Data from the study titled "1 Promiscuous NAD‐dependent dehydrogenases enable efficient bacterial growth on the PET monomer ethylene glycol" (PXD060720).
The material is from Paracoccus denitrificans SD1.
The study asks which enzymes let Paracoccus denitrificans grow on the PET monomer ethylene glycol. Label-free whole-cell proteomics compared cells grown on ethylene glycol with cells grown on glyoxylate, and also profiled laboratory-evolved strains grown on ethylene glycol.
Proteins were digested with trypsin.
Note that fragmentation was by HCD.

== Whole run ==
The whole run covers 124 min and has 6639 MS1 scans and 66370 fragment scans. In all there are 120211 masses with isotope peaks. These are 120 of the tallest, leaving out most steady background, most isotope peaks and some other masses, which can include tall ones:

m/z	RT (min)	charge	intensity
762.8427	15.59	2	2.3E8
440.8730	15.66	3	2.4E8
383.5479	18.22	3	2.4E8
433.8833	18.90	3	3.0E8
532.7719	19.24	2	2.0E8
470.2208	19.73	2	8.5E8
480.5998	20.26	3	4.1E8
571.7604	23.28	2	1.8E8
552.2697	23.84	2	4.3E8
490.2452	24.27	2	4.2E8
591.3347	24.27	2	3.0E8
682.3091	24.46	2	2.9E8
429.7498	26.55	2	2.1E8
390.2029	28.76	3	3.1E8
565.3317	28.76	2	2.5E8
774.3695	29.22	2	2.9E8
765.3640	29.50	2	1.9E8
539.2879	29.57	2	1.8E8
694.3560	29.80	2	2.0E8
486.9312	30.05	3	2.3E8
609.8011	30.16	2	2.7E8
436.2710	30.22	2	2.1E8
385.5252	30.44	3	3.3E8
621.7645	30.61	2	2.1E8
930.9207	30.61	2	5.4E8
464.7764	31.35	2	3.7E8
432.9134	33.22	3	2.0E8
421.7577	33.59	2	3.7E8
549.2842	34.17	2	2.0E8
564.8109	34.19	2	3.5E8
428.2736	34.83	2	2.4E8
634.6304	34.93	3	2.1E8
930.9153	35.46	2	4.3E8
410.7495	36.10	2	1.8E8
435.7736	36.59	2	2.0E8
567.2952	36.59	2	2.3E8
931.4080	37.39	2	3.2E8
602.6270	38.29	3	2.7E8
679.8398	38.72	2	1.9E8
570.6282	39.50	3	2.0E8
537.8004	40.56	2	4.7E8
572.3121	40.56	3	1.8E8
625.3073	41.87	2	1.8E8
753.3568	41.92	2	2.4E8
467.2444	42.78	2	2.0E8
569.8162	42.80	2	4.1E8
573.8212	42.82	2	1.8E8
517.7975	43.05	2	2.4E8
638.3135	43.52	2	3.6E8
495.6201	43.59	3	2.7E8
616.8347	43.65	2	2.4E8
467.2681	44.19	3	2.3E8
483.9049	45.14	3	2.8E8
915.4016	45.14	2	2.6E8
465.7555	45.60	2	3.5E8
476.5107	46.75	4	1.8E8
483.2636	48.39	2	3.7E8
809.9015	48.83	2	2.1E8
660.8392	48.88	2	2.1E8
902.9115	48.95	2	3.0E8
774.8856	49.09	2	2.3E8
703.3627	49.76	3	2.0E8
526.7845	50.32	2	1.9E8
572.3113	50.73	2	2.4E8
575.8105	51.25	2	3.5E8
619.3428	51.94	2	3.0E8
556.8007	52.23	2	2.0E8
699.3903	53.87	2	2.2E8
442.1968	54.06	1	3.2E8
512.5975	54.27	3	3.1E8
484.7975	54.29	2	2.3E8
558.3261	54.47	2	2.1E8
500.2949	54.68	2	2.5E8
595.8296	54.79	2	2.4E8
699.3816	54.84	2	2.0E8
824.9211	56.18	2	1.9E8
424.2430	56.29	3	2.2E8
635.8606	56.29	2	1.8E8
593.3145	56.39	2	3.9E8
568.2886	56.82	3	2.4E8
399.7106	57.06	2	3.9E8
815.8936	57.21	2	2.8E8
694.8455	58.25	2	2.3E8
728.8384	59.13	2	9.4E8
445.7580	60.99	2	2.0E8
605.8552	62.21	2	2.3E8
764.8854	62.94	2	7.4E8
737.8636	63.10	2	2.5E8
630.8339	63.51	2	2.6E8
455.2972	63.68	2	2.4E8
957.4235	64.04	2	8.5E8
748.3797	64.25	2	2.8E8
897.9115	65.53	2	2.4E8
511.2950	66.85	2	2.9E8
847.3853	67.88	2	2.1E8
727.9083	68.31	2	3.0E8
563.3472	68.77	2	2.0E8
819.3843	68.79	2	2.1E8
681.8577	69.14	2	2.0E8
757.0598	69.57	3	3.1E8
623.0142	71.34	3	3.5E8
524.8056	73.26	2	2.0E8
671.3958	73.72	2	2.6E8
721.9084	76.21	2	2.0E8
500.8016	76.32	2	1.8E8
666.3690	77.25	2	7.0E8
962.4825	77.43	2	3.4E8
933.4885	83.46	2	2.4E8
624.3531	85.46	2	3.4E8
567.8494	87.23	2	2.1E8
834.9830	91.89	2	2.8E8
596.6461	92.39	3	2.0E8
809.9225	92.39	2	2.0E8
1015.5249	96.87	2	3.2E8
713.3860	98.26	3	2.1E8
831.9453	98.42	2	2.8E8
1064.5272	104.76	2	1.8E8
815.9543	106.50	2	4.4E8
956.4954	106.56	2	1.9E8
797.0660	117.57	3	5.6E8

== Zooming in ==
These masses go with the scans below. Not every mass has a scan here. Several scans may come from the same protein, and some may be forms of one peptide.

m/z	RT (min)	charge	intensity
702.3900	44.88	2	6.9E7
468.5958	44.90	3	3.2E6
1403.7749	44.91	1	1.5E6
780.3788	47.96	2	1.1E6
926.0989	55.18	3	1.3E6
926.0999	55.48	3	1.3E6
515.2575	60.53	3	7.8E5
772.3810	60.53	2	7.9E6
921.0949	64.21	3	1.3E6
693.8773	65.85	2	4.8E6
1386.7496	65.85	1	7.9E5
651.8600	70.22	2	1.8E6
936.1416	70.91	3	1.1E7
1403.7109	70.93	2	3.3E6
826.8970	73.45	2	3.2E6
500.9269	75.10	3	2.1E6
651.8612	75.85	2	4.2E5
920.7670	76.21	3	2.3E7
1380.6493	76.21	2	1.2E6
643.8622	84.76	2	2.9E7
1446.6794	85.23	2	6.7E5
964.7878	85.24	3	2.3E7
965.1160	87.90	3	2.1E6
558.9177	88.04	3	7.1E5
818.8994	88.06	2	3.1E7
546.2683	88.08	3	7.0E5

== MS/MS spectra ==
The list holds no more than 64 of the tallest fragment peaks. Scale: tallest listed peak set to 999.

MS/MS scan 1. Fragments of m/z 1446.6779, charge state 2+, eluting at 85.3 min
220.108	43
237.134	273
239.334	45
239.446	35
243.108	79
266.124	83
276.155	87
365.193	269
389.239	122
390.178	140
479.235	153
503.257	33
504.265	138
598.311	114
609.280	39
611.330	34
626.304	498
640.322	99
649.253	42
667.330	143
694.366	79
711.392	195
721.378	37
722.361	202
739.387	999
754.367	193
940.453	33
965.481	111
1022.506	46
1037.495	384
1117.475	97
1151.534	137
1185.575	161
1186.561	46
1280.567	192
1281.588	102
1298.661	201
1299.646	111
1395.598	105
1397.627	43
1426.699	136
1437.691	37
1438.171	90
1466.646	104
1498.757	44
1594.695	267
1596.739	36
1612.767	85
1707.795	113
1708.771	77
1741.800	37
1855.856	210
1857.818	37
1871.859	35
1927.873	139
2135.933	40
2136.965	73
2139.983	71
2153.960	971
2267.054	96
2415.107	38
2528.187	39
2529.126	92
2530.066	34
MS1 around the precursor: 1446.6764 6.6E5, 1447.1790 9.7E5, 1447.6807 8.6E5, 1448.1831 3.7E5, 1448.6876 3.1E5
Best candidate: VHQNFLPEGYLGAADENPWSYDIEK
Conf.: confident
From: Extracellular solute-binding protein, family 5 (Pden_1248, A1B1F9)
Ion assignments:
237.134: b2
243.108: int(QN)
266.124: int(HQ)
276.155: y2
365.193: b3
389.239: y3
390.178: int(QNF)
479.235: b4
504.265: y4
598.311: a5
609.280: b5-NH3
626.304: b5
667.330: y5
711.392: a6
721.378: b6-H2O
722.361: b6-NH3
739.387: b6
754.367: y6
940.453: y7
965.481: b8
1022.506: b9
1037.495: y8
1151.534: y9
1185.575: b10
1280.567: y10
1298.661: b11
1395.598: y11
1426.699: b13
1437.691: precursor-H2O++
1438.171: precursor-NH3++
1466.646: y12
1594.695: y14
1612.767: b15
1707.795: y15
1741.800: b16
1855.856: b17
1927.873: y17
2135.933: y19-H2O
2136.965: y19-NH3
2153.960: y19
2267.054: y20
2528.187: y22

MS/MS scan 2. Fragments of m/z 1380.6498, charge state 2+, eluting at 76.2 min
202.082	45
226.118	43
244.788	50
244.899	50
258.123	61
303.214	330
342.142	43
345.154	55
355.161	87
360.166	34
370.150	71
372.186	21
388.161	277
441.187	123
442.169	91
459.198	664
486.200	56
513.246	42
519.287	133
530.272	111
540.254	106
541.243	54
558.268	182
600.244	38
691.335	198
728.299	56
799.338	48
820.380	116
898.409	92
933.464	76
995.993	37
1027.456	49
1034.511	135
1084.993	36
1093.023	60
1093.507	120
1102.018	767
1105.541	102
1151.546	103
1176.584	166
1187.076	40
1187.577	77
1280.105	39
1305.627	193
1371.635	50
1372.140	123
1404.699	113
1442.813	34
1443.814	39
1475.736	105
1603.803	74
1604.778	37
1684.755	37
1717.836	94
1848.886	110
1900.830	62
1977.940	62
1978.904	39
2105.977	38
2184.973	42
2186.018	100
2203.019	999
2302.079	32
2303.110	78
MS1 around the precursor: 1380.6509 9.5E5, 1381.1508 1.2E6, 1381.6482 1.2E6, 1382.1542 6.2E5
Best candidate: NSWAVPQEMNQAVEAATLEGDTDKR
Conf.: confident
From: Extracellular solute-binding protein, family 5 (Pden_1248, A1B1F9)
Ion assignments:
202.082: b2
226.118: int(PQ)
258.123: int(WA)
303.214: y2
345.154: int(SWA)
355.161: int(PQE)
360.166: a3
370.150: b3-H2O
388.161: b3
441.187: b4-H2O
442.169: b4-NH3
459.198: b4
486.200: int(PQEM)
519.287: y4
530.272: a5
540.254: b5-H2O
541.243: b5-NH3
558.268: b5
600.244: int(PQEMN)
691.335: y6
728.299: int(PQEMNQ)
820.380: y7
933.464: y8
1034.511: y9
1093.023: y20-H2O++
1093.507: y20-NH3++
1102.018: y20++
1105.541: y10
1151.546: y21++
1176.584: y11
1187.076: y22++
1187.577: y22++ 13C
1280.105: y23++
1305.627: y12
1371.635: precursor-H2O++
1372.140: precursor-NH3++
1404.699: y13
1475.736: y14
1603.803: y15
1717.836: y16
1848.886: y17
1977.940: y18
2105.977: y19
2186.018: y20-NH3
2203.019: y20
2302.079: y21

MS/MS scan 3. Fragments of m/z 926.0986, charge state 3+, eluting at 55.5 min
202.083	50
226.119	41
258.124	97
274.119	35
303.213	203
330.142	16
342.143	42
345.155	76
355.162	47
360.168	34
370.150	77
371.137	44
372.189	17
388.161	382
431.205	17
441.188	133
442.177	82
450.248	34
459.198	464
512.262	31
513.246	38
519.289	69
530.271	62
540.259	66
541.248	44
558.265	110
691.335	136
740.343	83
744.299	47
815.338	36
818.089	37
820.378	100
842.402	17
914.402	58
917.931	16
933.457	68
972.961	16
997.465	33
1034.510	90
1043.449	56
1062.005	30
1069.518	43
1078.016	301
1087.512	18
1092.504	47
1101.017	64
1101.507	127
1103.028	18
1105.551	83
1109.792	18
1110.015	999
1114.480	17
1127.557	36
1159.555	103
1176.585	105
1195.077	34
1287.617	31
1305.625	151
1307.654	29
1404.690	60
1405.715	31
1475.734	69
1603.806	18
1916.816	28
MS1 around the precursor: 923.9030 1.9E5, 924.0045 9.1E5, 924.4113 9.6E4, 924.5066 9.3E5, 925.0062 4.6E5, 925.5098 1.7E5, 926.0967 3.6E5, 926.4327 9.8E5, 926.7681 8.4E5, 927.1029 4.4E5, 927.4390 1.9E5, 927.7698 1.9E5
Against scan 2, the neutral mass is about 15.99 Da heavier. Shared peaks include that scan's y8, y9, y10, y11, y12, y13, y14 and y15. Shifted by that mass, divided by the ion's charge: that scan's y20++ to 1110.015, y21++ to 1159.555, y22++ to 1195.077.
Best candidate: NSWAVPQEM(ox)NQAVEAATLEGDTDKR
Conf.: confident
From: Extracellular solute-binding protein, family 5 (Pden_1248, A1B1F9)
Ion assignments:
202.083: b2
226.119: int(PQ)
258.124: int(WA)
274.119: int(SW)
303.213: y2
345.155: int(SWA)
355.162: int(PQE)
360.168: a3
370.150: b3-H2O
371.137: b3-NH3
388.161: b3
431.205: a4
441.188: b4-H2O
442.177: b4-NH3
459.198: b4
519.289: y4
530.271: a5
540.259: b5-H2O
558.265: b5
691.335: y6
744.299: int(PQEM(ox)NQ)
820.378: y7
933.457: y8
997.465: y18++
1034.510: y9
1078.016: y20-CH4SO++
1101.017: y20-H2O++
1101.507: y20-NH3++
1105.551: y10
1110.015: y20++
1127.557: y21-CH4SO++
1159.555: y21++
1176.585: y11
1195.077: y22++
1287.617: y12-H2O
1305.625: y12
1404.690: y13
1475.734: y14
1603.806: y15

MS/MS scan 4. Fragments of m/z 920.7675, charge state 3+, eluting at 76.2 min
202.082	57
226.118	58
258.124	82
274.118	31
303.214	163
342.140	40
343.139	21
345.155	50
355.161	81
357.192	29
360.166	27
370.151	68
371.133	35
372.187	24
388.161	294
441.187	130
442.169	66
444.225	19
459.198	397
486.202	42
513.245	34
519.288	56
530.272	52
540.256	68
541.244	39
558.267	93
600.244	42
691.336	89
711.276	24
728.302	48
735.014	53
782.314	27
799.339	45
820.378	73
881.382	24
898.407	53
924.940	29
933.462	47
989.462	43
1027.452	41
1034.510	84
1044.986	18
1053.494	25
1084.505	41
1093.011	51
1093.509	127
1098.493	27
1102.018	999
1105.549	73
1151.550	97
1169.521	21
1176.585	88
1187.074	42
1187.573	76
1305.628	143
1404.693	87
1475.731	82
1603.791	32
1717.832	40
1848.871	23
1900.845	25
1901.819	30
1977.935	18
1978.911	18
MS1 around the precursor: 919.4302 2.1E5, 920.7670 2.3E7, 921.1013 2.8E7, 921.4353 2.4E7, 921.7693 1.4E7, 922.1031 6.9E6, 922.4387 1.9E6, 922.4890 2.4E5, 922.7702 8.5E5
The same neutral mass as scan 2, at another charge and at about the same time. Shared peaks include scan 2's y13, y14, y15, y16, y17, y20++, y21++ and y22++.
Best candidate: NSWAVPQEMNQAVEAATLEGDTDKR
Conf.: confident
From: Extracellular solute-binding protein, family 5 (Pden_1248, A1B1F9)
Ion assignments:
202.082: b2
226.118: int(PQ)
258.124: int(WA)
274.118: int(SW)
303.214: y2
345.155: int(SWA)
355.161: int(PQE)
357.192: int(WAV)
360.166: a3
370.151: b3-H2O
371.133: b3-NH3
388.161: b3
441.187: b4-H2O
442.169: b4-NH3
444.225: int(SWAV)
459.198: b4
486.202: int(PQEM)
519.288: y4
530.272: a5
540.256: b5-H2O
541.244: b5-NH3
558.267: b5
600.244: int(PQEMN)
691.336: y6
728.302: int(PQEMNQ)
820.378: y7
924.940: y17++
933.462: y8
989.462: y18++
1034.510: y9
1044.986: y19-NH3++
1053.494: y19++
1093.011: y20-H2O++
1093.509: y20-NH3++
1102.018: y20++
1105.549: y10
1151.550: y21++
1176.585: y11
1187.074: y22++
1187.573: y22++ 13C
1305.628: y12
1404.693: y13
1475.731: y14
1603.791: y15
1717.832: y16
1848.871: y17

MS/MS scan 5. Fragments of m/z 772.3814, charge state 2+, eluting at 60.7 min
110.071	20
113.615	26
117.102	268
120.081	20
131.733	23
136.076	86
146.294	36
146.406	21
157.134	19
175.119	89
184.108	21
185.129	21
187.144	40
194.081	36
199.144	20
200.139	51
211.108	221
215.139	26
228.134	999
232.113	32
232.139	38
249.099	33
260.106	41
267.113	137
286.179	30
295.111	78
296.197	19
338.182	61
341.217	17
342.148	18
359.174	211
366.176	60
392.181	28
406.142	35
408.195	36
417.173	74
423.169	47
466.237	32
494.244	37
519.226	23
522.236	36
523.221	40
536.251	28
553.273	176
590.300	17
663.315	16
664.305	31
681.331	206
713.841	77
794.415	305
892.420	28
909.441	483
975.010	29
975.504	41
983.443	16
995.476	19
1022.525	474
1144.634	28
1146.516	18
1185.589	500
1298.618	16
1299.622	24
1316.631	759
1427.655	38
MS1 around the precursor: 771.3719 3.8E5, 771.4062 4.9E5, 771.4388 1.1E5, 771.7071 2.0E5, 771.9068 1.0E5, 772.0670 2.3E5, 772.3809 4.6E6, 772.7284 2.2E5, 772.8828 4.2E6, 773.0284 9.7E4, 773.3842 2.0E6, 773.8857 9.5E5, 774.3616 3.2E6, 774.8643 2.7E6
Best candidate: VQMYLDIQSQYR
Conf.: confident
From: Extracellular solute-binding protein, family 5 (Pden_1248, A1B1F9)
Ion assignments:
136.076: Y immonium
175.119: y1
200.139: a2
211.108: b2-NH3
228.134: b2
232.113: int(QM-CO)
260.106: int(QM)
295.111: int(MY)
338.182: y2
342.148: b3-NH3
359.174: b3
392.181: int(YLD)
408.195: int(MYL)
423.169: int(QMY)
466.237: y3
494.244: a4
522.236: b4
523.221: int(MYLD)
536.251: y4-NH3
553.273: y4
663.315: y5-H2O
664.305: y5-NH3
681.331: y5
713.841: y11-H2O++
794.415: y6
892.420: y7-NH3
909.441: y7
1022.525: y8
1185.589: y9
1298.618: y10-H2O
1299.622: y10-H2O 13C
1316.631: y10
1427.655: y11-NH3

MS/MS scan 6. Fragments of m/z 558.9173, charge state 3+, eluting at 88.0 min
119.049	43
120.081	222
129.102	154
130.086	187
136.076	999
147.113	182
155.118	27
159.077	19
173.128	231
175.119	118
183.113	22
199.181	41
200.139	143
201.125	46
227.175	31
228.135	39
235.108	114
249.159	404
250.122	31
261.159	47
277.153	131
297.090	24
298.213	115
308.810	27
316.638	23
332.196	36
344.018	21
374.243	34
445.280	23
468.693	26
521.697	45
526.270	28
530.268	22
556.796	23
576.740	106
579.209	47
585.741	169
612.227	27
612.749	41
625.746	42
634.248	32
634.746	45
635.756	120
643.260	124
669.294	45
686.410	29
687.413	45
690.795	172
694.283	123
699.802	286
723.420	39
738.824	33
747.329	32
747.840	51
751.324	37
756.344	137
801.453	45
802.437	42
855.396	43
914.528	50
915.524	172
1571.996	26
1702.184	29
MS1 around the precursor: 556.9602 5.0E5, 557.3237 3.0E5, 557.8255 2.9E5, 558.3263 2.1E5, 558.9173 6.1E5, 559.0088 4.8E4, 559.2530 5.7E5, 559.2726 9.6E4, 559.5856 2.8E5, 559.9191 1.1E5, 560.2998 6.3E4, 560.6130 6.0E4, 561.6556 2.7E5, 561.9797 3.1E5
Best candidate: YLIDYAGMESSFLK, carrying a calcium ion in place of two protons (+37.947 Da) at an undetermined site
Conf.: tentative
From: Extracellular solute-binding protein, family 5 (Pden_1248, A1B1F9), if the peptide is right
Ion assignments:
120.081: F immonium
129.102: y1-H2O
130.086: y1-NH3
136.076: Y immonium
147.113: y1
199.181: int(LI-CO)
227.175: int(LI)
235.108: int(YA)
249.159: a2
261.159: int(FL)
277.153: b2
468.693: y8++
576.740: y10-H2O++
585.741: y10++
634.248: y11-H2O++
634.746: y11-NH3++
643.260: y11++
690.795: y12-H2O++
699.802: y12++
747.329: y13-H2O++
747.840: y13-NH3++
756.344: y13++

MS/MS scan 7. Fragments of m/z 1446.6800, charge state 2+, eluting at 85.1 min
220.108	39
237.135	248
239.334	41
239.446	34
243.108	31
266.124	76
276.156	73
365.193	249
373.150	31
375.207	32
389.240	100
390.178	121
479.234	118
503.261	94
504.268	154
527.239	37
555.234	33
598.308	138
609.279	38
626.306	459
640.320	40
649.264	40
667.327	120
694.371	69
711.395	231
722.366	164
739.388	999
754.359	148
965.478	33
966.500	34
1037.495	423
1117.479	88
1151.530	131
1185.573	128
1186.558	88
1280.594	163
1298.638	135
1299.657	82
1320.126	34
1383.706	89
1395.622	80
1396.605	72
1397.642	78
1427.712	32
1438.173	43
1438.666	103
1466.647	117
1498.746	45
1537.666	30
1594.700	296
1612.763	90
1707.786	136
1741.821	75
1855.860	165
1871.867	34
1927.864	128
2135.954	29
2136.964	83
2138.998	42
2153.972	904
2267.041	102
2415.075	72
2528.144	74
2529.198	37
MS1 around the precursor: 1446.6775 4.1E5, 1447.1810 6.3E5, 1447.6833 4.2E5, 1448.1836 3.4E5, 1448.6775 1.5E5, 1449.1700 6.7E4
Same precursor as scan 1 and at about the same time. Shared peaks include scan 1's y11, y12, y14, y15, y17, y19, y20 and y22.
Best candidate: VHQNFLPEGYLGAADENPWSYDIEK
Conf.: confident
From: Extracellular solute-binding protein, family 5 (Pden_1248, A1B1F9)
Ion assignments:
237.135: b2
243.108: int(QN)
266.124: int(HQ)
276.156: y2
365.193: b3
389.240: y3
390.178: int(QNF)
479.234: b4
503.261: int(QNFL)
504.268: y4
527.239: int(HQNF)
598.308: a5
609.279: b5-NH3
626.306: b5
649.264: int(PWSYD)
667.327: y5
711.395: a6
722.366: b6-NH3
739.388: b6
754.359: y6
965.478: b8
1037.495: y8
1151.530: y9
1185.573: b10
1186.558: b21-NH3++
1280.594: y10
1298.638: b11
1320.126: y23-NH3++
1395.622: y11
1438.173: precursor-NH3++
1438.666: precursor-NH3++ 13C
1466.647: y12
1537.666: y13
1594.700: y14
1612.763: b15
1707.786: y15
1741.821: b16
1855.860: b17
1927.864: y17
2135.954: y19-H2O
2136.964: y19-NH3
2138.998: b19
2153.972: y19
2267.041: y20
2528.144: y22

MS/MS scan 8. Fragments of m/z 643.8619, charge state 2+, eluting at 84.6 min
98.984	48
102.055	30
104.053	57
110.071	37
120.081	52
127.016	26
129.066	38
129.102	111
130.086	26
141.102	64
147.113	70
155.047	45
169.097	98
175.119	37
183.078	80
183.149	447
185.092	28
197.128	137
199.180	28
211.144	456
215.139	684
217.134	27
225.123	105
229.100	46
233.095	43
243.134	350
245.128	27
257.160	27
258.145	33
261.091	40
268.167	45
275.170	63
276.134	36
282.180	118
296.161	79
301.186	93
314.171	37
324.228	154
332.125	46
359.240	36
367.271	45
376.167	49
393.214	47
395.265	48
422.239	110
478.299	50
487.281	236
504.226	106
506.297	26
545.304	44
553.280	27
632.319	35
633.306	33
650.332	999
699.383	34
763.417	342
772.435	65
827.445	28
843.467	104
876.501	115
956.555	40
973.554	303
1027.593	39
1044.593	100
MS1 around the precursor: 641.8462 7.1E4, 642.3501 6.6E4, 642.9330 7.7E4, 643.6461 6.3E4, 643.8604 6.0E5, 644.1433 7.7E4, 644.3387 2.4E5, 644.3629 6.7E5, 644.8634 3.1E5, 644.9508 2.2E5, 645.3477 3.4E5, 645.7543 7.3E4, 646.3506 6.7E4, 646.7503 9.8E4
Best candidate: EIAPIIPMFQK
Conf.: confident
From: Extracellular solute-binding protein, family 5 (Pden_1248, A1B1F9)
Ion assignments:
102.055: a1
104.053: M immonium
120.081: F immonium
129.102: y1-H2O
130.086: y1-NH3
141.102: int(AP-CO)
147.113: y1
169.097: int(AP)
183.149: int(PI-CO)
211.144: int(PI)
215.139: a2
225.123: b2-H2O
229.100: int(PM)
243.134: b2
257.160: y2-H2O
258.145: y2-NH3
275.170: y2
276.134: int(FQ)
282.180: int(IAP)
296.161: b3-H2O
314.171: b3
324.228: int(PII)
376.167: int(PMF)
393.214: b4-H2O
395.265: int(IAPI)
422.239: y3
487.281: y8++
504.226: int(PMFQ)
506.297: b5-H2O
553.280: y4
633.306: y5-NH3
650.332: y5
763.417: y6
876.501: y7
973.554: y8
1044.593: y9

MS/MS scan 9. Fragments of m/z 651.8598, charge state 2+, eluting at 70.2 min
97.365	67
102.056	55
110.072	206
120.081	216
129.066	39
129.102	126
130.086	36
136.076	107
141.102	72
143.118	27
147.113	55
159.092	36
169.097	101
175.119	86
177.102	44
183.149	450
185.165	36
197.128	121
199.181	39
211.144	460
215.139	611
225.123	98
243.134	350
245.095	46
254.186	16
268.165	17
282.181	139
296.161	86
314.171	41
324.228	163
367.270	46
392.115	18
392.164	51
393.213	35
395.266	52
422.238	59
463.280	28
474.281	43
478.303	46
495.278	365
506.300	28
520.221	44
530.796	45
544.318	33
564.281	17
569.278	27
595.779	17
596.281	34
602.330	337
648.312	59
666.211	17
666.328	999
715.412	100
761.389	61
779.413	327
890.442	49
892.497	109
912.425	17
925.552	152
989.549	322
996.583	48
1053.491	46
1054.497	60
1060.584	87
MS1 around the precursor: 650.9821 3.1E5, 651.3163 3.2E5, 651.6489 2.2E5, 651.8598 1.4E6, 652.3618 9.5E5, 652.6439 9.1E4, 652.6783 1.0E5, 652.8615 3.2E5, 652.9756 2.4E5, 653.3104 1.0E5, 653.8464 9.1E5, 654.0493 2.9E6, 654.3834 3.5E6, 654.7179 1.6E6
Compared with scan 8, this peptide measures about 16.00 Da heavier. Recurring here: that scan's b2, b3, y1 and y3. Moved by the same mass: scan 8's y4 to 569.278, y5 to 666.328, y6 to 779.413, y7 to 892.497, y8 to 989.549.
Best candidate: EIAPIIPM(ox)FQK
Conf.: confident
From: Extracellular solute-binding protein, family 5 (Pden_1248, A1B1F9)
Ion assignments:
102.056: a1
120.081: F immonium
129.102: y1-H2O
130.086: y1-NH3
141.102: int(AP-CO)
147.113: y1
169.097: int(AP)
183.149: int(PI-CO)
211.144: int(PI)
215.139: a2
225.123: b2-H2O
243.134: b2
245.095: int(PM(ox))
282.181: int(IAP)
296.161: b3-H2O
314.171: b3
324.228: int(PII)
392.164: int(PM(ox)F)
393.213: b4-H2O
395.266: int(IAPI)
422.238: y3
463.280: y8-CH4SO++
495.278: y8++
506.300: b5-H2O
520.221: int(PM(ox)FQ)
530.796: y9++
569.278: y4
602.330: y5-CH4SO
666.328: y5
715.412: y6-CH4SO
779.413: y6
892.497: y7
925.552: y8-CH4SO
989.549: y8
996.583: y9-CH4SO
1060.584: y9

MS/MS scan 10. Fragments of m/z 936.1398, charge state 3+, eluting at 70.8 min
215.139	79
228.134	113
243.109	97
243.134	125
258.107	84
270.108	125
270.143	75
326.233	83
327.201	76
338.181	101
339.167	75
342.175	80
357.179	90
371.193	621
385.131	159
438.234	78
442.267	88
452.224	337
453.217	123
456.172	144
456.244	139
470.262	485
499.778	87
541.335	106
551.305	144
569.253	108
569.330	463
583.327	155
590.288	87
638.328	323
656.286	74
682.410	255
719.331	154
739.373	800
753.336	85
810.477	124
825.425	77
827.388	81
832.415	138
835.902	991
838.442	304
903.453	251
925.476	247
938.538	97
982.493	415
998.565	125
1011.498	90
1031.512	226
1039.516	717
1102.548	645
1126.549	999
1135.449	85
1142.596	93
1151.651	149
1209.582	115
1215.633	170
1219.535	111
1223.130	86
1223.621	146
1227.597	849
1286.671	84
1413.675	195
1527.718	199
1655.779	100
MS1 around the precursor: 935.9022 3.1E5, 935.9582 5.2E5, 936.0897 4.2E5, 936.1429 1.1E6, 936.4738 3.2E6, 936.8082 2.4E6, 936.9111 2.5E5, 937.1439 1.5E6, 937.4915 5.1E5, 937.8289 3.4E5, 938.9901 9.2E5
Best candidate: IEQVVLQQNVQNWTSGGSVTSVNYR
Conf.: confident
From: Extracellular solute-binding protein, family 5 (Pden_1248, A1B1F9)
Ion assignments:
215.139: a2
228.134: int(QV)
243.109: int(QN)
243.134: b2
258.107: int(EQ)
327.201: int(QVV)
338.181: y2
339.167: int(EQV-H2O)
342.175: int(QNV)
357.179: int(EQV)
371.193: b3
442.267: a4
452.224: y3
456.244: int(EQVV)
470.262: b4
541.335: a5
569.330: b5
638.328: y5
682.410: b6
739.373: y6
810.477: b7
838.442: y7
925.476: y8
938.538: b8
982.493: y9
1039.516: y10
1126.549: y11
1151.651: b10
1209.582: y12-H2O
1227.597: y12
1413.675: y13
1527.718: y14
1655.779: y15

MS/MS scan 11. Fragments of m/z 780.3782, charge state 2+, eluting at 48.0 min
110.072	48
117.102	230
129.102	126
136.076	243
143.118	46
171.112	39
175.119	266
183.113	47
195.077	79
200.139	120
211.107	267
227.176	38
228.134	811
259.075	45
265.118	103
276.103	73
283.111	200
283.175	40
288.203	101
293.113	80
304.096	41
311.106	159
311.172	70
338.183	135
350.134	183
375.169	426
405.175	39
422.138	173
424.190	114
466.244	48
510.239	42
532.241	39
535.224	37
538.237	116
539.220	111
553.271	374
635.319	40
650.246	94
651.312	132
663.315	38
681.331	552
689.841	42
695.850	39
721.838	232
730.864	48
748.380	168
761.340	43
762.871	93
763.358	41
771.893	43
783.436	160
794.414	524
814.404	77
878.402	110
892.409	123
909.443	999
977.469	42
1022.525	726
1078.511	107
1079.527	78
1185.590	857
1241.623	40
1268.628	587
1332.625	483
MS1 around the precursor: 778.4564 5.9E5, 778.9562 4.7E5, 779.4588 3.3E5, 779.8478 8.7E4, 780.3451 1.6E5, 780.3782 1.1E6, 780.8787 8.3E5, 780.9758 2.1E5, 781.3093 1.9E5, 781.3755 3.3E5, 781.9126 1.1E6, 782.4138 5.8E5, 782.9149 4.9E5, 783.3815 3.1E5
Against scan 5, this peptide measures about 15.99 Da heavier. The peaks in common include that scan's y2, y3, y4, y5, y6, y7, y8 and y9. Moved by the same mass: scan 5's b3 to 375.169, b4 to 538.237, y10 to 1332.625.
Best candidate: VQM(ox)YLDIQSQYR
Conf.: confident
From: Extracellular solute-binding protein, family 5 (Pden_1248, A1B1F9)
Ion assignments:
136.076: Y immonium
175.119: y1
200.139: a2
211.107: b2-NH3
228.134: b2
276.103: int(QM(ox))
283.111: int(M(ox)Y-CO)
311.106: int(M(ox)Y)
311.172: b3-CH4SO
338.183: y2
375.169: b3
424.190: int(M(ox)YL)
466.244: y3
510.239: a4
538.237: b4
539.220: int(M(ox)YLD)
553.271: y4
651.312: b5
663.315: y5-H2O
681.331: y5
721.838: y11-H2O++
748.380: precursor-CH4SO++
794.414: y6
892.409: y7-NH3
909.443: y7
1022.525: y8
1185.590: y9
1268.628: y10-CH4SO
1332.625: y10

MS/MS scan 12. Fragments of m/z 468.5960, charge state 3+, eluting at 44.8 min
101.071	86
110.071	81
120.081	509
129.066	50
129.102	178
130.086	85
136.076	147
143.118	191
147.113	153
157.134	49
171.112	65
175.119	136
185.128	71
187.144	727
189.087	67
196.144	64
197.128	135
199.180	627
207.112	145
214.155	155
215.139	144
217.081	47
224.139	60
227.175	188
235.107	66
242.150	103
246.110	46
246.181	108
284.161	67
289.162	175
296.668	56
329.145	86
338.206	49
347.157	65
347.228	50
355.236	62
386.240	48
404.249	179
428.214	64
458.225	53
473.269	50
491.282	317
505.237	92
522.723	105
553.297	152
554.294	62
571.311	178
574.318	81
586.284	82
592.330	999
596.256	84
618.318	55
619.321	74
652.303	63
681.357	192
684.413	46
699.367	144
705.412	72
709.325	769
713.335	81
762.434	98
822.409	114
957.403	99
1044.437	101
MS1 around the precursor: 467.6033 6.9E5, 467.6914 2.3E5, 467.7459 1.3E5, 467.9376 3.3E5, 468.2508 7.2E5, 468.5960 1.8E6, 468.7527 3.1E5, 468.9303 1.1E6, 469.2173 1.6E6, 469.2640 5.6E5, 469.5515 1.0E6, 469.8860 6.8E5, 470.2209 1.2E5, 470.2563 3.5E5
Best candidate: QILTDAGITSGTVK
Conf.: confident
From: Extracellular solute-binding protein, family 5 (Pden_1248, A1B1F9)
Ion assignments:
101.071: a1
129.102: y1-H2O
130.086: y1-NH3
147.113: y1
214.155: a2
224.139: b2-H2O
242.150: b2
246.110: int(TSG)
246.181: y2
296.668: y6++
338.206: b3-NH3
347.157: int(TSGT)
347.228: y3
355.236: b3
386.240: y4-H2O
404.249: y4
473.269: y5-H2O
491.282: y5
553.297: b5-H2O
571.311: b5
574.318: y6-H2O
592.330: y6
681.357: b7-H2O
699.367: b7
705.412: y7
762.434: y8

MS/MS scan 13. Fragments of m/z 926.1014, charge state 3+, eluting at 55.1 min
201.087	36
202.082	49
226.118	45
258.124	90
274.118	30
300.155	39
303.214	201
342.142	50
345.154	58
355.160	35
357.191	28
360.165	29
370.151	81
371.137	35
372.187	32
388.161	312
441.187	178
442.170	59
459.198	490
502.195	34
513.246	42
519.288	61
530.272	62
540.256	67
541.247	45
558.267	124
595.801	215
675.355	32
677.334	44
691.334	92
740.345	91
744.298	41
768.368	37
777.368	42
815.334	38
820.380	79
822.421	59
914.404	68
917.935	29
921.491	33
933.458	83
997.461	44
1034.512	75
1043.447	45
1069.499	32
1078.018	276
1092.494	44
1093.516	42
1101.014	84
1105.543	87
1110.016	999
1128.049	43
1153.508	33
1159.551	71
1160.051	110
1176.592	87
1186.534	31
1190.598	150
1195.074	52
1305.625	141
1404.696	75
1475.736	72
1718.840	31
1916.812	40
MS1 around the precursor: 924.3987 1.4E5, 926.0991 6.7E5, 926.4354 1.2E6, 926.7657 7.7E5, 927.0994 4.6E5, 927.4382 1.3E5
Same precursor as scan 3 and at about the same time. Recurring here: scan 3's y11, y12, y13, y14, y18++, y20++, y21++ and y22++.
Best candidate: NSWAVPQEM(ox)NQAVEAATLEGDTDKR
Conf.: confident
From: Extracellular solute-binding protein, family 5 (Pden_1248, A1B1F9)
Ion assignments:
201.087: int(EA)
202.082: b2
226.118: int(PQ)
258.124: int(WA)
274.118: int(SW)
300.155: int(AVE)
303.214: y2
345.154: int(SWA)
355.160: int(PQE)
357.191: int(WAV)
360.165: a3
370.151: b3-H2O
371.137: b3-NH3
388.161: b3
441.187: b4-H2O
442.170: b4-NH3
459.198: b4
502.195: int(PQEM(ox))
519.288: y4
530.272: a5
540.256: b5-H2O
541.247: b5-NH3
558.267: b5
691.334: y6
744.298: int(PQEM(ox)NQ)
820.380: y7
933.458: y8
997.461: y18++
1034.512: y9
1078.018: y20-CH4SO++
1101.014: y20-H2O++
1105.543: y10
1110.016: y20++
1159.551: y21++
1160.051: y21++ 13C
1176.592: y11
1195.074: y22++
1305.625: y12
1404.696: y13
1475.736: y14

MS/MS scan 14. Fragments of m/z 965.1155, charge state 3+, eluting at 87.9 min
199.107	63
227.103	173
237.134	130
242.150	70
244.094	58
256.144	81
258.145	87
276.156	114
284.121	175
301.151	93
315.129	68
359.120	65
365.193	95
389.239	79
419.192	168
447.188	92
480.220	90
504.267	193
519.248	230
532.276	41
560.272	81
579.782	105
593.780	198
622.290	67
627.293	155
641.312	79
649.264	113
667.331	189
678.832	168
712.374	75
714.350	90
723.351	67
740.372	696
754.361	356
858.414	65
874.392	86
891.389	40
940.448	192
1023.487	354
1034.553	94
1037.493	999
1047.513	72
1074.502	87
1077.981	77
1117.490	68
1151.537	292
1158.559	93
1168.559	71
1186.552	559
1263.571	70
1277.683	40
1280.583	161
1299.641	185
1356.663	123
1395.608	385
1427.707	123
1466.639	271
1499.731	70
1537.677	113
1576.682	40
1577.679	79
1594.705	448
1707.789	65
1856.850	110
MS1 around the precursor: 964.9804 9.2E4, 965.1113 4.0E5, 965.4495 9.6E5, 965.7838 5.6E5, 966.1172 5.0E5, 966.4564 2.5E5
Relative to scan 7, this peptide measures about 0.98 Da heavier. Shared peaks include that scan's y8, y9, y10, y11, y12, y13, y14 and y15. Moved by the same mass: scan 7's b4 to 480.220, b5 to 627.293, b6 to 740.372, b10 to 1186.552, b11 to 1299.641.
Best candidate: VHQN(deam)FLPEGYLGAADENPWSYDIEK
Conf.: confident
From: Extracellular solute-binding protein, family 5 (Pden_1248, A1B1F9)
Ion assignments:
199.107: int(PE-CO)
227.103: int(PE)
237.134: b2
242.150: int(LGA)
244.094: int(QN(deam))
258.145: y2-H2O
276.156: y2
315.129: int(GAAD)
359.120: int(DEN)
365.193: b3
389.239: y3
447.188: int(PEGY)
480.220: b4
504.267: y4
519.248: y8++
560.272: int(PEGYL)
593.780: b10++
627.293: b5
641.312: b11-H2O++
649.264: int(PWSYD)
667.331: y5
678.832: b12++
712.374: a6
714.350: b13++
723.351: b6-NH3
740.372: b6
754.361: y6
940.448: y7
1023.487: b9
1037.493: y8
1151.537: y9
1158.559: a10
1186.552: b10
1280.583: y10
1299.641: b11
1356.663: b12
1395.608: y11
1427.707: b13
1466.639: y12
1537.677: y13
1576.682: y14-H2O
1577.679: y14-NH3
1594.705: y14
1707.789: y15
1856.850: b17

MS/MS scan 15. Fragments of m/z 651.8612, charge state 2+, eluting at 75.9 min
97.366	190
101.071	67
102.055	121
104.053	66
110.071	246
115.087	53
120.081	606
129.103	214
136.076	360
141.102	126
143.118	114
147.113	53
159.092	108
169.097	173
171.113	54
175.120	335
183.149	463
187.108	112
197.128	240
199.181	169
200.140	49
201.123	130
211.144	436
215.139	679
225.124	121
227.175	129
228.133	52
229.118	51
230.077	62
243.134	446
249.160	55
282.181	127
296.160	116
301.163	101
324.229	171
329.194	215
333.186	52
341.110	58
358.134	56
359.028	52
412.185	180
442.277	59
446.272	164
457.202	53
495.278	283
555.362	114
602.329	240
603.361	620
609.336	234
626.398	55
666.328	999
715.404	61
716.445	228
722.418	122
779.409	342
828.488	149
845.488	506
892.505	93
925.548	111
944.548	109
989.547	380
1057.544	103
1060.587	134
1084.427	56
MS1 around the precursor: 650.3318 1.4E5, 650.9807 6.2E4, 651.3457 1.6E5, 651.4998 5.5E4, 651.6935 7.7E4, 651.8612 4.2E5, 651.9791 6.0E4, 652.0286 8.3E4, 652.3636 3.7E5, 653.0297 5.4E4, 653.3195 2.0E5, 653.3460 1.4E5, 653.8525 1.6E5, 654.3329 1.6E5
Same precursor as scan 9, but 6 min later. The peaks in common include scan 9's b2, y1, y5, y6, y8, y8++ and y9.
Best candidate: EIAPIIPM(ox)FQK
Conf.: confident
From: Extracellular solute-binding protein, family 5 (Pden_1248, A1B1F9)
Ion assignments:
101.071: Q immonium
102.055: a1
104.053: M immonium
120.081: F immonium
129.103: y1-H2O
147.113: y1
215.139: a2
225.124: b2-H2O
243.134: b2
282.181: int(IAP)
296.160: b3-H2O
324.229: int(PII)
495.278: y8++
602.329: y5-CH4SO
666.328: y5
779.409: y6
925.548: y8-CH4SO
989.547: y8
1060.587: y9
Probably mixed in: AGDNVEIPAFLR, 2+, precursor 651.35. Ions: y1 175.120, b4 358.134, b5 457.202, y5 603.361, y6 716.445, y7 845.488

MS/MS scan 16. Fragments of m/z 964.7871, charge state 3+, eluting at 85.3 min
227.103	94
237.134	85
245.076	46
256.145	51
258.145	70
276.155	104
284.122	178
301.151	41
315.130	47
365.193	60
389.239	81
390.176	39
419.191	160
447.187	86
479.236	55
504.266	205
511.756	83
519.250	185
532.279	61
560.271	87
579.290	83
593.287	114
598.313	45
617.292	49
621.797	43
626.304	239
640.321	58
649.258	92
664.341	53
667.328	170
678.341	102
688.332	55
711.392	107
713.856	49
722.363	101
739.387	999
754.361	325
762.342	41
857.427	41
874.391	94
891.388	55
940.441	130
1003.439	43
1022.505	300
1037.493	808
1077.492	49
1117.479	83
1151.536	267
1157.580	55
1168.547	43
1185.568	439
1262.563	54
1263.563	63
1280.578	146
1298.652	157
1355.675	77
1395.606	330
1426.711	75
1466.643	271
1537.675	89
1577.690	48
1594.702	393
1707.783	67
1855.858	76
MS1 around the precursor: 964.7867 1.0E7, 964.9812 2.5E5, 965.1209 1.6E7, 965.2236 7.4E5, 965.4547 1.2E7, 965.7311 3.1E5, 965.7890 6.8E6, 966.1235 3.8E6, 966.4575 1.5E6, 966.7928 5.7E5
The same neutral mass as scan 1, at another charge and at about the same time. The peaks in common include scan 1's y7, y8, y9, y10, y11, y12, y14 and y15.
Best candidate: VHQNFLPEGYLGAADENPWSYDIEK
Conf.: confident
From: Extracellular solute-binding protein, family 5 (Pden_1248, A1B1F9)
Ion assignments:
227.103: int(PE)
237.134: b2
245.076: int(DE)
258.145: y2-H2O
276.155: y2
284.122: int(PEG)
315.130: int(GAAD)
365.193: b3
389.239: y3
390.176: int(QNF)
447.187: int(PEGY)
479.236: b4
504.266: y4
511.756: b9++
519.250: y8++
560.271: int(PEGYL)
593.287: b10++
598.313: a5
617.292: int(PEGYLG)
626.304: b5
649.258: int(PWSYD)
667.328: y5
678.341: b12++
711.392: a6
713.856: b13++
722.363: b6-NH3
739.387: b6
754.361: y6
762.342: int(PWSYDI)
940.441: y7
1022.505: b9
1037.493: y8
1077.492: y19++
1151.536: y9
1157.580: a10
1168.547: b10-NH3
1185.568: b10
1262.563: y10-H2O
1263.563: y10-NH3
1280.578: y10
1298.652: b11
1355.675: b12
1395.606: y11
1426.711: b13
1466.643: y12
1537.675: y13
1594.702: y14
1707.783: y15
1855.858: b17

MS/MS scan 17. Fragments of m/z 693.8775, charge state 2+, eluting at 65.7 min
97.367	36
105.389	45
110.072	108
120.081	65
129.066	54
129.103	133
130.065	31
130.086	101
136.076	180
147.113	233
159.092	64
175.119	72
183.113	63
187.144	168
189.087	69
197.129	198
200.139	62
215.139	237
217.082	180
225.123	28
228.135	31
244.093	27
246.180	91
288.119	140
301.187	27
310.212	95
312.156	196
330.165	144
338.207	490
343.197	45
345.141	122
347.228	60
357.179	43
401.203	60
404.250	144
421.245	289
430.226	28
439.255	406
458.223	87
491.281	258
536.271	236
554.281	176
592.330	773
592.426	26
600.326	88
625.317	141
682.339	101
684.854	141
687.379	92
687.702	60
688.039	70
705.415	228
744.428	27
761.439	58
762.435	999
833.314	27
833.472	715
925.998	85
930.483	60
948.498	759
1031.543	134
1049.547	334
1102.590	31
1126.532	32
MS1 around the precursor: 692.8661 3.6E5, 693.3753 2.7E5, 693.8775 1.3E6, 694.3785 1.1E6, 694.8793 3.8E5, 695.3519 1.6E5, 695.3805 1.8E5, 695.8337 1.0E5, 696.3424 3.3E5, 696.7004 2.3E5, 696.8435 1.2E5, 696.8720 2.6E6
Relative to scan 12, the neutral mass is about 17.03 Da lighter. Recurring here: scan 12's y1, y2, y3, y4, y5, y6, y7 and y8. Moved by the same mass: that scan's b2 to 225.123, b3 to 338.207, b5 to 554.281, b7 to 682.339.
Best candidate: (pyro)-QILTDAGITSGTVK
Conf.: confident
From: Extracellular solute-binding protein, family 5 (Pden_1248, A1B1F9)
Ion assignments:
129.066: int(AG)
129.103: y1-H2O
130.086: y1-NH3
147.113: y1
187.144: int(LT-CO)
189.087: int(TS)
197.129: a2
215.139: int(LT)
217.082: int(TD)
225.123: b2
244.093: int(DAG)
246.180: y2
288.119: int(TDA)
310.212: a3
312.156: int(LTD-H2O)
330.165: int(LTD)
338.207: b3
343.197: int(AGIT)
345.141: int(TDAG)
347.228: y3
357.179: int(DAGI)
401.203: int(LTDA)
404.250: y4
421.245: b4-H2O
439.255: b4
491.281: y5
536.271: b5-H2O
554.281: b5
592.330: y6
625.317: b6
682.339: b7
705.415: y7
744.428: y8-H2O
762.435: y8
833.472: y9
930.483: y10-H2O
948.498: y10
1031.543: y11-H2O
1049.547: y11

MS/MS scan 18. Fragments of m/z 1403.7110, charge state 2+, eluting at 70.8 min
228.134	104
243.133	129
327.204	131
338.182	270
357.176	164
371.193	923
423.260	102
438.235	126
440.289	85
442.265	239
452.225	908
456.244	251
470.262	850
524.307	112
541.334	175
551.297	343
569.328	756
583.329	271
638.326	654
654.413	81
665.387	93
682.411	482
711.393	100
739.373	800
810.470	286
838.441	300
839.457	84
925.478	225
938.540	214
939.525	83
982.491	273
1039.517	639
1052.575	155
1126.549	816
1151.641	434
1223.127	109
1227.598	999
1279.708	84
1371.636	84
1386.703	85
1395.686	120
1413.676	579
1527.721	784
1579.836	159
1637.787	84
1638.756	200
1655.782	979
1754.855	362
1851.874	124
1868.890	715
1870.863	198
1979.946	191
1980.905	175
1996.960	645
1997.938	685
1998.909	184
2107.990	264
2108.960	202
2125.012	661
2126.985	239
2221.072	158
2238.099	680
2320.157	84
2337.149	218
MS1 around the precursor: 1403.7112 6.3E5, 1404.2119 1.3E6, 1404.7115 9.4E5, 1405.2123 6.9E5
Same neutral mass as scan 10, at another charge and at about the same time. Recurring here: scan 10's y8, y9, y10, y11, y12, y13, y14 and y15.
Best candidate: IEQVVLQQNVQNWTSGGSVTSVNYR
Conf.: confident
From: Extracellular solute-binding protein, family 5 (Pden_1248, A1B1F9)
Ion assignments:
228.134: int(QV)
243.133: b2
327.204: int(QVV)
338.182: y2
357.176: int(EQV)
371.193: b3
440.289: int(QVVL)
442.265: a4
452.225: y3
456.244: int(EQVV)
470.262: b4
541.334: a5
551.297: y4
569.328: b5
638.326: y5
665.387: b6-NH3
682.411: b6
739.373: y6
810.470: b7
838.441: y7
925.478: y8
938.540: b8
982.491: y9
1039.517: y10
1052.575: b9
1126.549: y11
1151.641: b10
1227.598: y12
1279.708: b11
1413.676: y13
1527.721: y14
1579.836: b13
1637.787: y15-H2O
1638.756: y15-NH3
1655.782: y15
1754.855: y16
1851.874: y17-NH3
1868.890: y17
1979.946: y18-NH3
1996.960: y18
2107.990: y19-NH3
2125.012: y19
2221.072: y20-NH3
2238.099: y20
2320.157: y21-NH3
2337.149: y21

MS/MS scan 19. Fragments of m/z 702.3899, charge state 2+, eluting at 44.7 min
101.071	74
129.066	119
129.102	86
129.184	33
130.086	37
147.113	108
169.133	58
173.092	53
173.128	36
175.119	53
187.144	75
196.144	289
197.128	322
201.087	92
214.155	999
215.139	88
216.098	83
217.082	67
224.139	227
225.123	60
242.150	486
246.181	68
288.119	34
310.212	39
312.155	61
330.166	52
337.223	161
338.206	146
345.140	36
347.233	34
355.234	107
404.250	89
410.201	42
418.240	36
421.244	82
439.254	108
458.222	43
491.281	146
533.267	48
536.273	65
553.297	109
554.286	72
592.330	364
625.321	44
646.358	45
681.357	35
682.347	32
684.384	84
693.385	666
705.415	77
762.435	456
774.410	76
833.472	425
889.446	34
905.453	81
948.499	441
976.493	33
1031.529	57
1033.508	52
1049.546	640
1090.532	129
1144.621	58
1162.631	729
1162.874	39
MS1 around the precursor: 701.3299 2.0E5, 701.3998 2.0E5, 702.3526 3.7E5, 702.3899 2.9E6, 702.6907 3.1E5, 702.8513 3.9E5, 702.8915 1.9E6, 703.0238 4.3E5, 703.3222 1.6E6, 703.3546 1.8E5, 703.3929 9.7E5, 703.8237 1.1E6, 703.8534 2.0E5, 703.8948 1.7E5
The same neutral mass as scan 12, at another charge and at about the same time. The peaks in common include that scan's b3, y1, y2, y4, y5, y6, y7 and y8.
Best candidate: QILTDAGITSGTVK
Conf.: confident
From: Extracellular solute-binding protein, family 5 (Pden_1248, A1B1F9)
Ion assignments:
101.071: a1
129.066: int(AG)
129.102: y1-H2O
130.086: y1-NH3
147.113: y1
187.144: int(LT-CO)
197.128: int(LT-H2O)
214.155: a2
215.139: int(LT)
217.082: int(TD)
224.139: b2-H2O
225.123: b2-NH3
242.150: b2
246.181: y2
288.119: int(TDA)
312.155: int(LTD-H2O)
330.166: int(LTD)
337.223: b3-H2O
338.206: b3-NH3
345.140: int(TDAG)
355.234: b3
404.250: y4
439.254: b4-NH3
491.281: y5
553.297: b5-H2O
554.286: b5-NH3
592.330: y6
625.321: b6-NH3
681.357: b7-H2O
682.347: b7-NH3
693.385: precursor-H2O++
705.415: y7
762.435: y8
833.472: y9
948.499: y10
1031.529: y11-H2O
1049.546: y11
1144.621: y12-H2O
1162.631: y12

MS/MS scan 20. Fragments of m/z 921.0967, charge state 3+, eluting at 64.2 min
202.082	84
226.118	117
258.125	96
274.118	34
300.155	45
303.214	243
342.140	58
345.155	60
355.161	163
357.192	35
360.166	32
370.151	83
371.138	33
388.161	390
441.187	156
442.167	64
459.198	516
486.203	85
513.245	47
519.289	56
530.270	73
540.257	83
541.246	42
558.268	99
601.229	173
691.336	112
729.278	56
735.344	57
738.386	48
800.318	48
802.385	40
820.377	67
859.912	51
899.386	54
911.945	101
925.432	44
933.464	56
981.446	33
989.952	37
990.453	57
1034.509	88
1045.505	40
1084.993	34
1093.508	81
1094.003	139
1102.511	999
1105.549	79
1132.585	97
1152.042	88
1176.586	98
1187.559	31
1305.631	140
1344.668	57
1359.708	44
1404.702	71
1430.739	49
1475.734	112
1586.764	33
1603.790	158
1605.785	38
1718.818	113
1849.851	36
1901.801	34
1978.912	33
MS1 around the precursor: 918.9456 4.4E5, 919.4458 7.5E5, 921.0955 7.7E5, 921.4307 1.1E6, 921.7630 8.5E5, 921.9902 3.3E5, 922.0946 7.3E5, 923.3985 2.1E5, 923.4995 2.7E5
Compared with scan 2, this peptide measures about 0.98 Da heavier. The peaks in common include scan 2's y8, y9, y10, y11, y12, y13, y14 and y15. Shifted by that mass, divided by the ion's charge: that scan's y16 to 1718.818, y17 to 1849.851, y18 to 1978.912, y20++ to 1102.511, y21++ to 1152.042.
Best candidate: NSWAVPQEMN(deam)QAVEAATLEGDTDKR
Conf.: confident
From: Extracellular solute-binding protein, family 5 (Pden_1248, A1B1F9)
Ion assignments:
202.082: b2
226.118: int(PQ)
258.125: int(WA)
274.118: int(SW)
300.155: int(AVE)
303.214: y2
345.155: int(SWA)
355.161: int(PQE)
357.192: int(WAV)
360.166: a3
370.151: b3-H2O
371.138: b3-NH3
388.161: b3
441.187: b4-H2O
442.167: b4-NH3
459.198: b4
486.203: int(PQEM)
519.289: y4
530.270: a5
540.257: b5-H2O
541.246: b5-NH3
558.268: b5
601.229: int(PQEMN(deam))
691.336: y6
820.377: y7
859.912: y16++
925.432: y17++
933.464: y8
981.446: y18-NH3++
989.952: y18++
990.453: y18++ 13C
1034.509: y9
1093.508: y20-H2O++
1094.003: y20-NH3++
1102.511: y20++
1105.549: y10
1152.042: y21++
1176.586: y11
1187.559: y22++
1305.631: y12
1404.702: y13
1475.734: y14
1586.764: y15-NH3
1603.790: y15
1718.818: y16
1849.851: y17
1978.912: y18

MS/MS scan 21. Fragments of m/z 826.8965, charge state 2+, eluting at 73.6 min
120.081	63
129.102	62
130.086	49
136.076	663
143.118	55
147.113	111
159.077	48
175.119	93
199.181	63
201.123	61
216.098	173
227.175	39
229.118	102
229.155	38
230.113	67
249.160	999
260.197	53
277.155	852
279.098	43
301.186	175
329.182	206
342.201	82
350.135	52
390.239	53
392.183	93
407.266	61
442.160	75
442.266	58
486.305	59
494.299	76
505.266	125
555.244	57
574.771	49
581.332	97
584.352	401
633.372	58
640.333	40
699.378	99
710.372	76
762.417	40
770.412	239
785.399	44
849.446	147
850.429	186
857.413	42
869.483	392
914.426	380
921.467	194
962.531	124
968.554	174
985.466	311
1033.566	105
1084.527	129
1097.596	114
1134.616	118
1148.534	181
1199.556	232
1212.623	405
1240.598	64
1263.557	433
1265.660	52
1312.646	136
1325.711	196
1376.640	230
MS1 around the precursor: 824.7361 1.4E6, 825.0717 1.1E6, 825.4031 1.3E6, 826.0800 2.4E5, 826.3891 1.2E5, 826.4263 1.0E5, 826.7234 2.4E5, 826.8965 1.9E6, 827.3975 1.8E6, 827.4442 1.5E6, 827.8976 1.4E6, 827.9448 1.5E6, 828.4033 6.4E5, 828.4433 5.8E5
Best candidate: YLIDYAGM(ox)ESSFLK
Conf.: confident
From: Extracellular solute-binding protein, family 5 (Pden_1248, A1B1F9)
Ion assignments:
120.081: F immonium
129.102: y1-H2O
130.086: y1-NH3
136.076: Y immonium
147.113: y1
199.181: int(LI-CO)
201.123: int(ID-CO)
227.175: int(LI)
229.118: int(ID)
249.160: a2
260.197: y2
277.155: b2
279.098: int(DY)
342.201: int(LID)
350.135: int(DYA)
390.239: b3
392.183: int(IDY)
407.266: y3
494.299: y4
505.266: b4
574.771: y10++
581.332: y5
710.372: y6
850.429: y8-CH4SO
857.413: y7
914.426: y8
921.467: y9-CH4SO
985.466: y9
1084.527: y10-CH4SO
1148.534: y10
1199.556: y11-CH4SO
1263.557: y11
1312.646: y12-CH4SO
1376.640: y12
Probably mixed in: SAGLIDEVVADPVAAAR, 2+, precursor 827.44. Ions: b2 159.077, y1 175.119, b3 216.098, b4 329.182, b5 442.266, y6 584.352, y7 699.378, y8 770.412, b8 785.399, y9 869.483, y10 968.554, y11 1097.596, y12 1212.623, y13 1325.711

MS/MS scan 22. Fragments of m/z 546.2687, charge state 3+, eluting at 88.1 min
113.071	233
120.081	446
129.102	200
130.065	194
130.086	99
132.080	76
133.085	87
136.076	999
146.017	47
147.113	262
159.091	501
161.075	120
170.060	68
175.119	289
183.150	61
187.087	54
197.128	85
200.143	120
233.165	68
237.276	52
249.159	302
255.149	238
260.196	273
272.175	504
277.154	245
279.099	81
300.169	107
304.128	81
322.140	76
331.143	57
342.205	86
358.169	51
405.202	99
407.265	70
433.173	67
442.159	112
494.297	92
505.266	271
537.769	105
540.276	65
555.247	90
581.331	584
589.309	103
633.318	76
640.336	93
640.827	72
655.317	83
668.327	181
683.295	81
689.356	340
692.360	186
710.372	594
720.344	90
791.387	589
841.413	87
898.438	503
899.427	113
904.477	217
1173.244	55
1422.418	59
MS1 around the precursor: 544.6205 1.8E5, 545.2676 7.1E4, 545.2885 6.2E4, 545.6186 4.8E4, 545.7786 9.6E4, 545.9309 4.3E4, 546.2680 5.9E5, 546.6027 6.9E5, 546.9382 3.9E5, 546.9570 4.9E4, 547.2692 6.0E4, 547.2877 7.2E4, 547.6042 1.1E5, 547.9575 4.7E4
Compared with scan 21, this peptide measures about 15.99 Da lighter. Shared peaks include that scan's b2, b4, y1, y2, y3, y4, y5 and y6. Moved by the same mass: that scan's y7 to 841.413, y8 to 898.438.
Best candidate: YLIDYAGMESSFLK
Conf.: confident
From: Extracellular solute-binding protein, family 5 (Pden_1248, A1B1F9)
Ion assignments:
120.081: F immonium
129.102: y1-H2O
130.086: y1-NH3
136.076: Y immonium
147.113: y1
249.159: a2
260.196: y2
277.154: b2
279.099: int(DY)
304.128: int(SSF-H2O)
322.140: int(SSF)
342.205: int(LID)
407.265: y3
494.297: y4
505.266: b4
581.331: y5
640.336: a5
668.327: b5
692.360: y6-H2O
710.372: y6
841.413: y7
898.438: y8

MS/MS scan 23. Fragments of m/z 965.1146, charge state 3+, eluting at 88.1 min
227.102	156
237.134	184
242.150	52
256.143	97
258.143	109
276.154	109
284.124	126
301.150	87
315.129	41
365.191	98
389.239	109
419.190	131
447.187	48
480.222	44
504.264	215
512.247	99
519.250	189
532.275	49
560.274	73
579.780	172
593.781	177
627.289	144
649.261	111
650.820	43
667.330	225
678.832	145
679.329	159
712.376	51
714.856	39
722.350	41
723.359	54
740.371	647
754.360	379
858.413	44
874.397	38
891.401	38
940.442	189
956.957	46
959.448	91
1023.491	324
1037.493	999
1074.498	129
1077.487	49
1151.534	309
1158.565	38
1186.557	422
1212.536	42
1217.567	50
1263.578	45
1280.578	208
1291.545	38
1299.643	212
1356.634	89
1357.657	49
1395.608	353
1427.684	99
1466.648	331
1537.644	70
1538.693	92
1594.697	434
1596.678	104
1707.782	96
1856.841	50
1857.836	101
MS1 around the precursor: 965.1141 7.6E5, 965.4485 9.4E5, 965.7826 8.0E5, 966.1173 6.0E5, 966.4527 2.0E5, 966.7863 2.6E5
Same precursor as scan 14 and at about the same time. Shared peaks include scan 14's y8, y8++, y9, y10, y11, y12, y14 and y15.
Best candidate: VHQN(deam)FLPEGYLGAADENPWSYDIEK
Conf.: confident
From: Extracellular solute-binding protein, family 5 (Pden_1248, A1B1F9)
Ion assignments:
227.102: int(PE)
237.134: b2
242.150: int(LGA)
258.143: y2-H2O
276.154: y2
284.124: int(PEG)
315.129: int(GAAD)
365.191: b3
389.239: y3
447.187: int(PEGY)
480.222: b4
504.264: y4
512.247: b9++
519.250: y8++
560.274: int(PEGYL)
593.781: b10++
627.289: b5
649.261: int(PWSYD)
667.330: y5
678.832: b12++
679.329: b12++ 13C
712.376: a6
740.371: b6
754.360: y6
940.442: y7
959.448: precursor-NH3+++
1023.491: b9
1037.493: y8
1077.487: y19++
1151.534: y9
1186.557: b10
1280.578: y10
1299.643: b11
1395.608: y11
1427.684: b13
1466.648: y12
1594.697: y14
1707.782: y15
1856.841: b17
1857.836: b17 13C

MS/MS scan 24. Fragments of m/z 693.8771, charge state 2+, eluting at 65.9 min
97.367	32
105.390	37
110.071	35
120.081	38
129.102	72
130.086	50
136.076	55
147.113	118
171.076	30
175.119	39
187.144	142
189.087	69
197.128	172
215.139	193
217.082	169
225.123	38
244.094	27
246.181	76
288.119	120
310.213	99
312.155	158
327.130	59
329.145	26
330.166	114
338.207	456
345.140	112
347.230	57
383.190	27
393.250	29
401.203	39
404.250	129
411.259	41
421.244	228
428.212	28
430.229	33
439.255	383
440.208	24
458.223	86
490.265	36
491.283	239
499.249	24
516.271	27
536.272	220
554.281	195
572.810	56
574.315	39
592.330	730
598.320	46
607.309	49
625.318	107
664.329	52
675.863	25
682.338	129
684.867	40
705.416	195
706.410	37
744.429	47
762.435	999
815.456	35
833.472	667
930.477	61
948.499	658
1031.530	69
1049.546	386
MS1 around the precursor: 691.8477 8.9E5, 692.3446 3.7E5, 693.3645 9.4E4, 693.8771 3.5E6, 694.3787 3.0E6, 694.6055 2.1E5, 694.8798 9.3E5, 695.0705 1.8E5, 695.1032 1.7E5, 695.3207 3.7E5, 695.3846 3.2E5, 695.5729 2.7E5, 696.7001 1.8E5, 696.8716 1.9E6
Same precursor as scan 17 and at about the same time. Shared peaks include that scan's y4, y5, y6, y7, y8, y9, y10 and y11.
Best candidate: (pyro)-QILTDAGITSGTVK
Conf.: confident
From: Extracellular solute-binding protein, family 5 (Pden_1248, A1B1F9)
Ion assignments:
129.102: y1-H2O
130.086: y1-NH3
147.113: y1
171.076: int(TS-H2O)
187.144: int(LT-CO)
189.087: int(TS)
197.128: a2
215.139: int(LT)
217.082: int(TD)
225.123: b2
244.094: int(DAG)
246.181: y2
288.119: int(TDA)
310.213: a3
312.155: int(LTD-H2O)
330.166: int(LTD)
338.207: b3
345.140: int(TDAG)
347.230: y3
401.203: int(LTDA)
404.250: y4
411.259: a4
421.244: b4-H2O
439.255: b4
491.283: y5
516.271: y11-H2O++
536.272: b5-H2O
554.281: b5
572.810: y12-H2O++
574.315: y6-H2O
592.330: y6
607.309: b6-H2O
625.318: b6
664.329: b7-H2O
682.338: b7
684.867: precursor-H2O++
705.416: y7
744.429: y8-H2O
762.435: y8
815.456: y9-H2O
833.472: y9
948.499: y10
1031.530: y11-H2O
1049.546: y11

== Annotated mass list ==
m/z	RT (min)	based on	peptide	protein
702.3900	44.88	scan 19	QILTDAGITSGTVK	Extracellular solute-binding protein, family 5 (A1B1F9)
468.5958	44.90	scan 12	QILTDAGITSGTVK	Extracellular solute-binding protein, family 5 (A1B1F9)
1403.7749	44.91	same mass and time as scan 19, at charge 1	QILTDAGITSGTVK	Extracellular solute-binding protein, family 5 (A1B1F9)
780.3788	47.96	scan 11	VQM(ox)YLDIQSQYR	Extracellular solute-binding protein, family 5 (A1B1F9)
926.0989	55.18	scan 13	NSWAVPQEM(ox)NQAVEAATLEGDTDKR	Extracellular solute-binding protein, family 5 (A1B1F9)
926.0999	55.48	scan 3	NSWAVPQEM(ox)NQAVEAATLEGDTDKR	Extracellular solute-binding protein, family 5 (A1B1F9)
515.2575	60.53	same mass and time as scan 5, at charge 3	VQMYLDIQSQYR	Extracellular solute-binding protein, family 5 (A1B1F9)
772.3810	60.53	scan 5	VQMYLDIQSQYR	Extracellular solute-binding protein, family 5 (A1B1F9)
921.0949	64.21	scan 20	NSWAVPQEMN(deam)QAVEAATLEGDTDKR	Extracellular solute-binding protein, family 5 (A1B1F9)
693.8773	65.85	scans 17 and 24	(pyro)-QILTDAGITSGTVK	Extracellular solute-binding protein, family 5 (A1B1F9)
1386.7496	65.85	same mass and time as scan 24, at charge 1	(pyro)-QILTDAGITSGTVK	Extracellular solute-binding protein, family 5 (A1B1F9)
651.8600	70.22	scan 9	EIAPIIPM(ox)FQK	Extracellular solute-binding protein, family 5 (A1B1F9)
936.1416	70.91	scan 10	IEQVVLQQNVQNWTSGGSVTSVNYR	Extracellular solute-binding protein, family 5 (A1B1F9)
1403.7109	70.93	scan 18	IEQVVLQQNVQNWTSGGSVTSVNYR	Extracellular solute-binding protein, family 5 (A1B1F9)
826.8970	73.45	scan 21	YLIDYAGM(ox)ESSFLK	Extracellular solute-binding protein, family 5 (A1B1F9)
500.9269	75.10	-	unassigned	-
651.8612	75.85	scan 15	EIAPIIPM(ox)FQK	Extracellular solute-binding protein, family 5 (A1B1F9)
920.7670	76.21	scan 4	NSWAVPQEMNQAVEAATLEGDTDKR	Extracellular solute-binding protein, family 5 (A1B1F9)
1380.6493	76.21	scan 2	NSWAVPQEMNQAVEAATLEGDTDKR	Extracellular solute-binding protein, family 5 (A1B1F9)
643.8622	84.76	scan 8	EIAPIIPMFQK	Extracellular solute-binding protein, family 5 (A1B1F9)
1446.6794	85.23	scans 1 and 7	VHQNFLPEGYLGAADENPWSYDIEK	Extracellular solute-binding protein, family 5 (A1B1F9)
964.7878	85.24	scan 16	VHQNFLPEGYLGAADENPWSYDIEK	Extracellular solute-binding protein, family 5 (A1B1F9)
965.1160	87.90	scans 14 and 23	VHQN(deam)FLPEGYLGAADENPWSYDIEK	Extracellular solute-binding protein, family 5 (A1B1F9)
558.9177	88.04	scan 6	YLIDYAGMESSFLK and a calcium ion in place of two protons (+37.947 Da), position not fixed by the fragments (only a guess)	Extracellular solute-binding protein, family 5 (A1B1F9), if the peptide is right
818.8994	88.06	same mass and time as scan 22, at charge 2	YLIDYAGMESSFLK	Extracellular solute-binding protein, family 5 (A1B1F9)
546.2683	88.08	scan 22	YLIDYAGMESSFLK	Extracellular solute-binding protein, family 5 (A1B1F9)

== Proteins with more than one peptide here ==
- Scans 1, 2, 3, 4, 5, 7, 8, 9, 10, 11, 12, 13, 14, 15, 16, 17, 18, 19, 20, 21, 22, 23 and 24: 7 peptides of Extracellular solute-binding protein, family 5 (Pden_1248, A1B1F9). These scans cover residues 316-329, 334-358, 361-374 and 460-532 of its 537 residues. Scan 6 may belong here too.